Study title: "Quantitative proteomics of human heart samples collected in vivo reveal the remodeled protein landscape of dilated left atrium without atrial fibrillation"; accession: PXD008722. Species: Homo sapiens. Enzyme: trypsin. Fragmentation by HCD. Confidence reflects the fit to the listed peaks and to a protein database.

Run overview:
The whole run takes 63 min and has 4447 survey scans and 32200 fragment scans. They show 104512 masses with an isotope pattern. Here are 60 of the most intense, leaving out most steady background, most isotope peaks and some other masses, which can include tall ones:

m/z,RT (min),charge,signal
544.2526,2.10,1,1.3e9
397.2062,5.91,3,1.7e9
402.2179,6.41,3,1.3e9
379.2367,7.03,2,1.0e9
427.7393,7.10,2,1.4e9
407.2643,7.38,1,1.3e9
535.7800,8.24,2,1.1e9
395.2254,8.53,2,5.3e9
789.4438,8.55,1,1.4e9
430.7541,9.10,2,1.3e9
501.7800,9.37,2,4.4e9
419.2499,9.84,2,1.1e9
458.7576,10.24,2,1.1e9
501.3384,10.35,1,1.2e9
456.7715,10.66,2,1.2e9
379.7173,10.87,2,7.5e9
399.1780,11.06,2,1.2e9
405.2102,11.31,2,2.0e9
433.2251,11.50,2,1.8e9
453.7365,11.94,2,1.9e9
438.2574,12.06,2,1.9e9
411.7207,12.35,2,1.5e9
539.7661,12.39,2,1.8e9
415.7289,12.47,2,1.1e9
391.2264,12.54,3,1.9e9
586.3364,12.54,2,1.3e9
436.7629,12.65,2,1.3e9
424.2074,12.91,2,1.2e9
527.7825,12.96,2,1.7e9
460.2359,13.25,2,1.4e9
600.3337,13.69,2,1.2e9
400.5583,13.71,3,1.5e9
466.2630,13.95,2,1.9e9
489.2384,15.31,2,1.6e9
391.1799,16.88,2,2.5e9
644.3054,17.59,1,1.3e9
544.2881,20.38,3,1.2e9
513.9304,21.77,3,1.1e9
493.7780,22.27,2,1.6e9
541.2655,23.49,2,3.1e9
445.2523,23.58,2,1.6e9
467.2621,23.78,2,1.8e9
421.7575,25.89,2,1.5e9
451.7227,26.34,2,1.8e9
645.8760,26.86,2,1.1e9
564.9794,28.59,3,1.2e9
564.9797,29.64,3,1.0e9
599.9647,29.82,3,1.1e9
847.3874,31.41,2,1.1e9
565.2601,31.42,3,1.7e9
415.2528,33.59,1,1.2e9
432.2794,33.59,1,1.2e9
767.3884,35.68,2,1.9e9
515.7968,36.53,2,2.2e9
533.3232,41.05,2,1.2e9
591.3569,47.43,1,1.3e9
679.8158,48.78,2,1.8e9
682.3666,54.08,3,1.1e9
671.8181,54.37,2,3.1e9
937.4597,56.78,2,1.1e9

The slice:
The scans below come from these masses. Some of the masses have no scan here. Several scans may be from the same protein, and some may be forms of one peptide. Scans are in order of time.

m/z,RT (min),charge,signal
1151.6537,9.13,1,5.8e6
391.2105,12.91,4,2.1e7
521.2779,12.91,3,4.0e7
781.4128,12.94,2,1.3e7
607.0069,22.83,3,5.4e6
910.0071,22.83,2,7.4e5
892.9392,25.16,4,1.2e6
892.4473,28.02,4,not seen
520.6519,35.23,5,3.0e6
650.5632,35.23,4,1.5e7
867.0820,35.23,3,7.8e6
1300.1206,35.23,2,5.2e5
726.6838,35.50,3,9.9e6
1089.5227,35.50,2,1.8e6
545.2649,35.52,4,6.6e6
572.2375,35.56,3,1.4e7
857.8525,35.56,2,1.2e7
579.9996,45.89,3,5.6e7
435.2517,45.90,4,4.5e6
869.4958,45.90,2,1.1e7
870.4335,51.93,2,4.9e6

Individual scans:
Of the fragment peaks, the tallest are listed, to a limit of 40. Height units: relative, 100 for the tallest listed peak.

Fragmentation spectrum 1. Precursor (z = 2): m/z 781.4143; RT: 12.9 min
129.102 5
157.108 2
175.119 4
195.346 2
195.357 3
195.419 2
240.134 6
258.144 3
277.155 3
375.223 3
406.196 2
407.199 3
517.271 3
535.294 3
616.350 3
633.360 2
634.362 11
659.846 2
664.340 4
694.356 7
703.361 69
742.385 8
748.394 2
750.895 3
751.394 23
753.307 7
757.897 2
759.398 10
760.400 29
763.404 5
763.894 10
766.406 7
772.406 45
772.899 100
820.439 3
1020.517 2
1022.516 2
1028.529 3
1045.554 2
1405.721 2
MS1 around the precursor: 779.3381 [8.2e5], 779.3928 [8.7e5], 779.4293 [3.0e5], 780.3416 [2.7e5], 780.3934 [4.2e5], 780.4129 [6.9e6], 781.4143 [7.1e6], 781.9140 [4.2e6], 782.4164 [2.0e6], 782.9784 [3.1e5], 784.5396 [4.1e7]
Ions assigned: y1 +R = 175.12; y5 = 517.27; y6 +F = 664.34; y7 +R = 820.44; y9 +AE = 1020.52; b3 +GTV = 258.14; b7 = 742.39; b9 +RF = 1045.55; b13²⁺ = 694.36; y1-H2O = 157.11; b3-H2O = 240.13; b9-NH3 = 1028.53; precursor-H2O²⁺ = 772.41; precursor-NH3²⁺ = 772.90
Call: GTVQRAERFPASSR [85%] / anything else [15%]
From: LIM domain-binding protein 3 (LDB3, O75112)

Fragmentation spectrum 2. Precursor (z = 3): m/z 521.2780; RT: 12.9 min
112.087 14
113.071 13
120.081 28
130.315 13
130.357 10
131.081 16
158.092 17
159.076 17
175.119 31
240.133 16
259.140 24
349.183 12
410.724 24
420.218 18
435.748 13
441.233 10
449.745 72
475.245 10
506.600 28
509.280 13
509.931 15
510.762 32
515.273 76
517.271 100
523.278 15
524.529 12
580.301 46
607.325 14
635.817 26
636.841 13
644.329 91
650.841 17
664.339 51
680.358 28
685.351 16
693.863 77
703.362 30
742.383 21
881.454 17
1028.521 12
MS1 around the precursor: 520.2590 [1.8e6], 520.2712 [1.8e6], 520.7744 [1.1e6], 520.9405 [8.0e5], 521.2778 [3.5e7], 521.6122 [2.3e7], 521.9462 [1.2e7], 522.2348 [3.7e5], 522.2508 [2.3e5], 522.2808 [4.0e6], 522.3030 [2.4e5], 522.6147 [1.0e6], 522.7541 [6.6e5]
Same neutral mass as scan 1, in a different charge state and at about the same time. The peaks in common include that scan's b7, y1, y5 and y6.
Ions assigned: y1 +R = 175.12; y3 +SS = 349.18; y4 +A = 420.22; y5 +P = 517.27; y5²⁺ = 259.14; y6 +F = 664.34; y7²⁺ +R = 410.72; y8²⁺ +E = 475.25; y9²⁺ +A = 510.76; b2 +GT = 159.08; b7 = 742.38; b8²⁺ +R = 449.75; b9²⁺ +F = 523.28; b11²⁺ +PA = 607.33; b12²⁺ +S = 650.84; y1-NH3 = 158.09; y10-NH3²⁺ = 580.30; y11-NH3²⁺ = 644.33; y12-NH3²⁺ = 693.86; b3-H2O = 240.13; b8-NH3 = 881.45; b8-NH3²⁺ = 441.23; b9-NH3 = 1028.52; b13-H2O²⁺ = 685.35; a2 = 131.08; precursor-H2O³⁺ = 515.27; imm R-NH3 = 112.09; imm F = 120.08
Call: GTVQRAERFPASSR [99%]
From: LIM domain-binding protein 3 (LDB3, O75112)

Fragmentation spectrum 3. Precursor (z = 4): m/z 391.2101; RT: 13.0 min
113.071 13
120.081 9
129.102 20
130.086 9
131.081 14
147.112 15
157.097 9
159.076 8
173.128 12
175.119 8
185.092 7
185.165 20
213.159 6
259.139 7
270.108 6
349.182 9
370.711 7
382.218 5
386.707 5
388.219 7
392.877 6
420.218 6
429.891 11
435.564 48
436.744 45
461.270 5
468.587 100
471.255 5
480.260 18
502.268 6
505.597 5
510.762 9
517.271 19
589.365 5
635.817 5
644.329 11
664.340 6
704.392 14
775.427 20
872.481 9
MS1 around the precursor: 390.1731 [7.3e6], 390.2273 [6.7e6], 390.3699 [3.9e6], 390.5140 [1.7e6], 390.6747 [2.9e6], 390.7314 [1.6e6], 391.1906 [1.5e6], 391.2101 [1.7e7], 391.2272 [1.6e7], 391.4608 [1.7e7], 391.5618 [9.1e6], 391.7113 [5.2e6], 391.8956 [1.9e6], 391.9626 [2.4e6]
The same neutral mass as scan 2, at another charge and at about the same time. The peaks in common include that scan's b2, y1, y3, y4, y5, y5²⁺, y6 and y9²⁺.
Ions assigned: y1 +R = 175.12; y3 +SS = 349.18; y4 +A = 420.22; y5 +P = 517.27; y5²⁺ = 259.14; y6 +F = 664.34; y9²⁺ +AER = 510.76; y10³⁺ +R = 392.88; y11³⁺ +Q = 435.56; y12³⁺ +V = 468.59; y13³⁺ +T = 502.27; b2 +GT = 159.08; y11-NH3²⁺ = 644.33; a2 = 131.08; precursor-H2O⁴⁺ = 386.71; imm F = 120.08
Call: GTVQRAERFPASSR [99%]
From: LIM domain-binding protein 3 (LDB3, O75112)
Looks chimeric with: VLSPADKTNVK/3 at m/z 391.23, with y1 = 147.11; b2 = 213.16; y4 = 461.27; y5 = 589.37; y6 = 704.39; y7 = 775.43; y8 = 872.48

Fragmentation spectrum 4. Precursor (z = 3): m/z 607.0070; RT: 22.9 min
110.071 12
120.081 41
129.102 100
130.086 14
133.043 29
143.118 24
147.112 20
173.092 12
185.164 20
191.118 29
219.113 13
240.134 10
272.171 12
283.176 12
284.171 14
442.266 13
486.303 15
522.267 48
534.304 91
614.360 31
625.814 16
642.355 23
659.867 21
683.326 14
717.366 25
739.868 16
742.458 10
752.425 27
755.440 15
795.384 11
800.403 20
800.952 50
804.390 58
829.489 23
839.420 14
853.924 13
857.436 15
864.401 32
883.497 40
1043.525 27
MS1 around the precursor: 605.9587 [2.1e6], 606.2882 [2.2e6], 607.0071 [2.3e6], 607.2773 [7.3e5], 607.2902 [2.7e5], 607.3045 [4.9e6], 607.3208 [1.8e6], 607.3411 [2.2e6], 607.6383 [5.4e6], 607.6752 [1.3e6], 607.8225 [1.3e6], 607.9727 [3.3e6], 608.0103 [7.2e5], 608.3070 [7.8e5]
Ions assigned: y2 +PR = 272.17; y4 +TL = 486.30; y5 +Q = 614.36; y6 +K = 742.46; y7 +S = 829.49; y12²⁺ = 659.87; y14²⁺ +GK = 752.43; y15²⁺ +P = 800.95; y15³⁺ = 534.30; b2 +FA = 219.11; a2 = 191.12; PGK internal = 283.18; imm F = 120.08
Call: FAPGKSTTSISKQTLPR [99%]
From: LIM domain-binding protein 3 (LDB3, O75112)

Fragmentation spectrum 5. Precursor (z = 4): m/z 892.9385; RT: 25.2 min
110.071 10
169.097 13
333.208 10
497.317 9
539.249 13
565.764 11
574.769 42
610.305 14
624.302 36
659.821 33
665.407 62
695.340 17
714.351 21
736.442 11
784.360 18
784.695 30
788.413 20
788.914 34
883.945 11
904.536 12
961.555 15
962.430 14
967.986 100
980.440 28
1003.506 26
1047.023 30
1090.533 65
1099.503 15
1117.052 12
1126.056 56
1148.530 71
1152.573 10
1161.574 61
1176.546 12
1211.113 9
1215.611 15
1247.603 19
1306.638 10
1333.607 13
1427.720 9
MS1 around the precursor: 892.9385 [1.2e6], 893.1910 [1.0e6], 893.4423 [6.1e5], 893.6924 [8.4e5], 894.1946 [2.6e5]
Ions assigned: -
Call: unassigned

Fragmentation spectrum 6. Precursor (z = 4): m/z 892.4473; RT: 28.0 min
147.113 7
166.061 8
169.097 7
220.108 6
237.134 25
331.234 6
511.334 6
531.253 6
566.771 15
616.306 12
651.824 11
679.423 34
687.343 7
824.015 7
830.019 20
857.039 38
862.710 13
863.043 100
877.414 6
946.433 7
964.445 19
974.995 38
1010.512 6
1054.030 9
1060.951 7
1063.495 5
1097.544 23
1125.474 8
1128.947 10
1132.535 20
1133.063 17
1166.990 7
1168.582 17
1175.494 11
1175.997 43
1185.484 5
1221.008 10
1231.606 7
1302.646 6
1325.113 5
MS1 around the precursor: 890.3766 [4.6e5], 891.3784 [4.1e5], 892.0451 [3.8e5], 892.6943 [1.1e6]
Ions assigned: y4 = 511.33; y6 +PA = 679.42; y19²⁺ = 975.00; y20²⁺ +A = 1010.51; y21²⁺ +S = 1054.03; y22²⁺ +S = 1097.54; y23²⁺ +A = 1133.06; y24²⁺ +A = 1168.58; b8 = 877.41; b9 +S = 964.45; b10²⁺ +P = 531.25; b11 +A = 1132.54; b11²⁺ = 566.77; b12 +V = 1231.61; b12²⁺ = 616.31; b13 +A = 1302.65; b13²⁺ = 651.82; b14²⁺ +A = 687.34; b27²⁺ = 1325.11; b9-H2O = 946.43; PA internal = 169.10
Call: SRPQASSYSPAVAASSAPATHTSYSEGPAAPAPK(+14.02)PR [30%] / SRPQASSYSPAVAASSAPATHTSYSEGPAAPAPKPR(+14.02) [10%] / anything else [60%]
Too few site-determining ions to place the modification firmly.
From: a variant or close relative of LIM domain-binding protein 3 (LDB3, O75112), if the peptide is right

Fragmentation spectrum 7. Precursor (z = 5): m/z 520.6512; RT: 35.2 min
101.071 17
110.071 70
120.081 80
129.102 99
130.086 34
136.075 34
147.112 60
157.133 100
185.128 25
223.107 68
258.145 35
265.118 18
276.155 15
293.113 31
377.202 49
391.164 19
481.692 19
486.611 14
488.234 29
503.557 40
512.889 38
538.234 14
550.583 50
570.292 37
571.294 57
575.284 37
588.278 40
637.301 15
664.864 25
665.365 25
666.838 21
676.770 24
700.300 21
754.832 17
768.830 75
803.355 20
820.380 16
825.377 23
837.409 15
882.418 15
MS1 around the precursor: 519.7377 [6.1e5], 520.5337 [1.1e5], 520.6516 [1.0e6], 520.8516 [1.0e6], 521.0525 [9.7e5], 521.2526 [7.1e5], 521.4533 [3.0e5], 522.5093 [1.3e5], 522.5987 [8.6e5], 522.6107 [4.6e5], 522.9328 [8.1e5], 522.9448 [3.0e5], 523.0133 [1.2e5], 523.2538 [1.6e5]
Ions assigned: y1 +K = 147.11; y2 +E = 276.16; y3 +T = 377.20; y7 = 837.41; b2 +AI = 185.13; b5 +M(+15.99)KD = 575.28; b12²⁺ = 700.30; b13²⁺ +H = 768.83; b13³⁺ = 512.89; b14²⁺ +L = 825.38; b14³⁺ = 550.58; b15³⁺ +L = 588.28; b16³⁺ +F = 637.30; y1-H2O = 129.10; y1-NH3 = 130.09; y2-H2O = 258.15; y4-NH3 = 488.23; y7-NH3 = 820.38; a2 = 157.13; M(+15.99)KD internal = 391.16; imm Q = 101.07; imm H = 110.07; imm F = 120.08
Call: AIM(+15.99)KDPDDHTVC(+57.02)HLLFANQTEK [90%]
From: NADH-cytochrome b5 reductase 3 (CYB5R3, P00387)

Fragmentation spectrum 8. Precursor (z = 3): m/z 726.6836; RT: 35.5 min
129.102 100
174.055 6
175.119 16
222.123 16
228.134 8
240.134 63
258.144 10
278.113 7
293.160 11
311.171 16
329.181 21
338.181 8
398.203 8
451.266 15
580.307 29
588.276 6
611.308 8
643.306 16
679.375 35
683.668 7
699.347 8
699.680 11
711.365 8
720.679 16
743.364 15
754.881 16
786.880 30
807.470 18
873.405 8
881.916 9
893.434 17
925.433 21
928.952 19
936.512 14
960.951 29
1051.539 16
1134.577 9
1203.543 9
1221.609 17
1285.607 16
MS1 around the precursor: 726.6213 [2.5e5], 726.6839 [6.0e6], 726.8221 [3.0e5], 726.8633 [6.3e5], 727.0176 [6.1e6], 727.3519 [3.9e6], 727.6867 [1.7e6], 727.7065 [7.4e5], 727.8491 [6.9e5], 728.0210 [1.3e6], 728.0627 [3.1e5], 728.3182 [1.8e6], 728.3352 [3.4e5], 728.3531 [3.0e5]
Ions assigned: y1 +R = 175.12; y2 +Y = 338.18; y3 +L = 451.27; y4 +E = 580.31; y5 +V = 679.38; y6 +K = 807.47; y7 +E = 936.51; y8 +D = 1051.54; y10 +SM(+15.99) = 1285.61; y10²⁺ = 643.31; y12²⁺ +SL = 743.36; y13²⁺ +S = 786.88; y14²⁺ +W(+3.99) = 881.92; y15²⁺ +S = 925.43; y16²⁺ +A = 960.95; y17³⁺ +K = 683.67; b2 +EK = 258.14; b3 +A = 329.18; b8 = 893.43; y9-CH4SO = 1134.58; y10-CH4SO = 1221.61; y10-CH4SO²⁺ = 611.31; y12-CH4SO²⁺ = 711.37; y13-CH4SO²⁺ = 754.88; y14-NH3²⁺ = 873.41; y16-CH4SO²⁺ = 928.95; b2-H2O = 240.13; b3-H2O = 311.17; b4-H2O = 398.20; b5-H2O = 588.28; precursor-H2O³⁺ = 720.68; SW(+3.99) internal = 278.11
Call: EKASW(+3.99)SSLSM(+15.99)DEKVELYR [90%]
From: Cytochrome c oxidase subunit 4 isoform 1, mitochondrial (COX4I1, P13073)

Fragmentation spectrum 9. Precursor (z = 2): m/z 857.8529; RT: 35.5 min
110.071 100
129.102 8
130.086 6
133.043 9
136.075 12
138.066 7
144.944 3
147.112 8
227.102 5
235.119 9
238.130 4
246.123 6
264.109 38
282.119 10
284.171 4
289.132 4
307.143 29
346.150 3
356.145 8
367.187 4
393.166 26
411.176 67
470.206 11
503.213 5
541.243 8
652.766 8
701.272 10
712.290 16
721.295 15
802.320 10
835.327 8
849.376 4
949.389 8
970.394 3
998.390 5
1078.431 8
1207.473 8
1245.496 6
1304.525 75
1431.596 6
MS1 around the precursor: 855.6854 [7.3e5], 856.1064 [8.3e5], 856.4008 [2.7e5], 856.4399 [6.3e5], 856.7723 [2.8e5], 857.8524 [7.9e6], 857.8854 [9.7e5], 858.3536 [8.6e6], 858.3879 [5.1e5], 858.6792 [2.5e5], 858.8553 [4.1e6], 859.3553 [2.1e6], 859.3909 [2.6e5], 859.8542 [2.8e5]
Ions assigned: y1 +K = 147.11; y2 +C(+57.02) = 307.14; y3 +Y = 470.21; y4 +A = 541.24; y5 +C(+57.02) = 701.27; y6 +T = 802.32; y7 +F = 949.39; y8 +E = 1078.43; y9 +E = 1207.47; y10 +P = 1304.53; y10²⁺ = 652.77; y11²⁺ +H = 721.30; b3 +SWH = 411.18; b10 = 1245.50; y1-H2O = 129.10; y1-NH3 = 130.09; y2-H2O = 289.13; y11-H2O²⁺ = 712.29; b3-H2O = 393.17; a2 = 246.12; PE internal = 227.10; HP internal = 235.12; PEE internal = 356.15; PEEF internal = 503.21; imm H = 110.07; imm C(cam) = 133.04; imm Y = 136.08
Call: SWHPEEFTC(+57.02)AYC(+57.02)K [99%]
From: LIM domain-binding protein 3 (LDB3, O75112)

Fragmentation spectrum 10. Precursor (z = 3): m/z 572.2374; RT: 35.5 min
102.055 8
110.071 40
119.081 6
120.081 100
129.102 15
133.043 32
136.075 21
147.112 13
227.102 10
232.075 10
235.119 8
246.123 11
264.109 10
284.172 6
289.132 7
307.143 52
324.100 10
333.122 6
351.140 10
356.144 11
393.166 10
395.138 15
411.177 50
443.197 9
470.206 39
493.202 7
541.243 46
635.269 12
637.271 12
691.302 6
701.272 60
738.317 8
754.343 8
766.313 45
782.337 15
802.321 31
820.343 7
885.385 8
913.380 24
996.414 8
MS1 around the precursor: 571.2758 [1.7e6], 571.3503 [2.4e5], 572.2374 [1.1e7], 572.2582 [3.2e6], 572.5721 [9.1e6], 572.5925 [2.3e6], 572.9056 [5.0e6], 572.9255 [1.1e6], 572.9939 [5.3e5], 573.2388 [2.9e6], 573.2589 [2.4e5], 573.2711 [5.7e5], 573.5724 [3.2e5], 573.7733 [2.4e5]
The same neutral mass as scan 9, at another charge and at about the same time. Shared peaks include that scan's b3, y1, y2, y3, y4, y5 and y6.
Ions assigned: y1 +K = 147.11; y2 +C(+57.02) = 307.14; y3 +Y = 470.21; y4 +A = 541.24; y5 +C(+57.02) = 701.27; y5²⁺ = 351.14; y6 +T = 802.32; b3 +SWH = 411.18; b5 +PE = 637.27; b6 +E = 766.31; b7 +F = 913.38; y1-H2O = 129.10; y2-H2O = 289.13; b3-H2O = 393.17; b8-H2O = 996.41; a2 = 246.12; a6 = 738.32; a7 = 885.39; PE internal = 227.10; C(+57.02)A internal = 232.08; HP internal = 235.12; YC(+57.02) internal = 324.10; TC(+57.02)A internal = 333.12; PEE internal = 356.14; C(+57.02)AY internal = 395.14; HPEE internal = 493.20; imm E = 102.06; imm H = 110.07; imm F = 120.08; imm C(cam) = 133.04; imm Y = 136.08
Call: SWHPEEFTC(+57.02)AYC(+57.02)K [99%]
From: LIM domain-binding protein 3 (LDB3, O75112)

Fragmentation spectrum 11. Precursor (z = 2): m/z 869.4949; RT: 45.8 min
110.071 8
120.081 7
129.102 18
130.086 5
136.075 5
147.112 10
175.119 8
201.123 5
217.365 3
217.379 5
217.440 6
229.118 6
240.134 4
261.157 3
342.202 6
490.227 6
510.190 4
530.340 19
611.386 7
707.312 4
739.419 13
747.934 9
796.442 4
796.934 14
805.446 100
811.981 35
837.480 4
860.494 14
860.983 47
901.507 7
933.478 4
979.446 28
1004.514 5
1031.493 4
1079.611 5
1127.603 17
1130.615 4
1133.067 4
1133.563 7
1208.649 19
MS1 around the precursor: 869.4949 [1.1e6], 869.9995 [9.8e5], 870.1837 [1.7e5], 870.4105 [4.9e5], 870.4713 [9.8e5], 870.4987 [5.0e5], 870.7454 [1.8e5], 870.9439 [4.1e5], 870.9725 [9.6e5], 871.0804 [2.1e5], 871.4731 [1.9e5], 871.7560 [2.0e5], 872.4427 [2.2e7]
Ions assigned: y1 +K = 147.11; y2 +N = 261.16; y4 +LR = 530.34; y7 +LEE = 901.51; y9 +PE = 1127.60; y13²⁺ = 811.98; b2 +DI = 229.12; b3 +L = 342.20; b5 +LR = 611.39; b7 +PE = 837.48; b9 +LE = 1079.61; b10 +E = 1208.65; b12²⁺ +LR = 739.42; b13²⁺ +N = 796.44; y1-H2O = 129.10; y1-NH3 = 130.09; a2 = 201.12; precursor-H2O²⁺ = 860.49; precursor-NH3²⁺ = 860.98
Call: DILLRPELEELRNK [99%]
From: NADH-cytochrome b5 reductase 3 (CYB5R3, P00387)

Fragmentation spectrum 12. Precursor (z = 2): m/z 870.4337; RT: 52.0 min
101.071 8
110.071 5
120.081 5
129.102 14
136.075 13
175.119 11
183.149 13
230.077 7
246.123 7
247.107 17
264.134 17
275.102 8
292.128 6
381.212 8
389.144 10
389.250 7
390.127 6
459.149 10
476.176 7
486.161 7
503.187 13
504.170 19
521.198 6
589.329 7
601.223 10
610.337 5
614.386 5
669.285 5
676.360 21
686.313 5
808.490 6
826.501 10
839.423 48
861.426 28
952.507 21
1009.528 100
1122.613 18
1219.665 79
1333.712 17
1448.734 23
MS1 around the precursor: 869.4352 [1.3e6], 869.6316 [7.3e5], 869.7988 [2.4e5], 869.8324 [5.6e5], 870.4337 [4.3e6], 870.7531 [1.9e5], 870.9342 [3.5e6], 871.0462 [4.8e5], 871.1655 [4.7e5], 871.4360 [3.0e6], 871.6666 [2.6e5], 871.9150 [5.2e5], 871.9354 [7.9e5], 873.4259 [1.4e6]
Ions assigned: y1 +R = 175.12; y3 +TL = 389.25; y5 +AE = 589.33; y6 +S = 676.36; y7 +Y = 839.42; y8 +L = 952.51; y9 +G = 1009.53; y10 +I = 1122.61; y11 +P = 1219.67; y11²⁺ = 610.34; y12 +N = 1333.71; y13 +N(+0.98) = 1448.73; b2 +QY = 292.13; b4 +N(+0.98)N = 521.20; b2-NH3 = 275.10; b3-H2O = 389.14; b3-NH3 = 390.13; b4-H2O = 503.19; b4-NH3 = 504.17; b5-NH3 = 601.22; a1 = 101.07; a2 = 264.13; precursor-H2O²⁺ = 861.43; N(+0.98)N internal = 230.08; imm Y = 136.08
Call: QYN(+0.98)NPIGLYSAETLR [98%]
From: LIM domain-binding protein 3 (LDB3, O75112)

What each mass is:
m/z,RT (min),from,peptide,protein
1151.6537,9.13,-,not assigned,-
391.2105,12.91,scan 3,GTVQRAERFPASSR,LDB3
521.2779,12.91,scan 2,GTVQRAERFPASSR,LDB3
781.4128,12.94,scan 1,GTVQRAERFPASSR,LDB3
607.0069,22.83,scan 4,FAPGKSTTSISKQTLPR,LDB3
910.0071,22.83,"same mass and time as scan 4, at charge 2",FAPGKSTTSISKQTLPR,LDB3
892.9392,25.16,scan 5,not assigned,-
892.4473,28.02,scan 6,SRPQASSYSPAVAASSAPATHTSYSEGPAAPAPK(+14.02)PR (only a guess),"a variant or close relative of LDB3, if the peptide is right"
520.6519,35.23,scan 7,AIM(+15.99)KDPDDHTVC(+57.02)HLLFANQTEK,CYB5R3
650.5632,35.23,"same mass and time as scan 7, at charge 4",AIM(+15.99)KDPDDHTVC(+57.02)HLLFANQTEK,CYB5R3
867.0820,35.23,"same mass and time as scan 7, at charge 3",AIM(+15.99)KDPDDHTVC(+57.02)HLLFANQTEK,CYB5R3
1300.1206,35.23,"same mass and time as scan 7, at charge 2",AIM(+15.99)KDPDDHTVC(+57.02)HLLFANQTEK,CYB5R3
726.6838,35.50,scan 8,EKASW(+3.99)SSLSM(+15.99)DEKVELYR,COX4I1
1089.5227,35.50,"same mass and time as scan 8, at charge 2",EKASW(+3.99)SSLSM(+15.99)DEKVELYR,COX4I1
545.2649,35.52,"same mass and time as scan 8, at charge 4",EKASW(+3.99)SSLSM(+15.99)DEKVELYR,COX4I1
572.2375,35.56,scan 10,SWHPEEFTC(+57.02)AYC(+57.02)K,LDB3
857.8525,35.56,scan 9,SWHPEEFTC(+57.02)AYC(+57.02)K,LDB3
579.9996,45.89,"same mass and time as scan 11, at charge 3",DILLRPELEELRNK,CYB5R3
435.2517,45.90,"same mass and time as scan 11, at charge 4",DILLRPELEELRNK,CYB5R3
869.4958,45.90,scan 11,DILLRPELEELRNK,CYB5R3
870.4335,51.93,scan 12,QYN(+0.98)NPIGLYSAETLR,LDB3

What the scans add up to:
- Scans 1, 2, 3, 4, 9, 10 and 12: 4 peptides of LIM domain-binding protein 3 (LDB3, O75112). These scans cover residues 194-208, 500-516, 534-547 and 569-581 of its 727 residues. Scan 6 may belong here too.
- Scans 7 and 11: 2 peptides of NADH-cytochrome b5 reductase 3 (CYB5R3, P00387). These scans cover residues 193-228 of its 301 residues.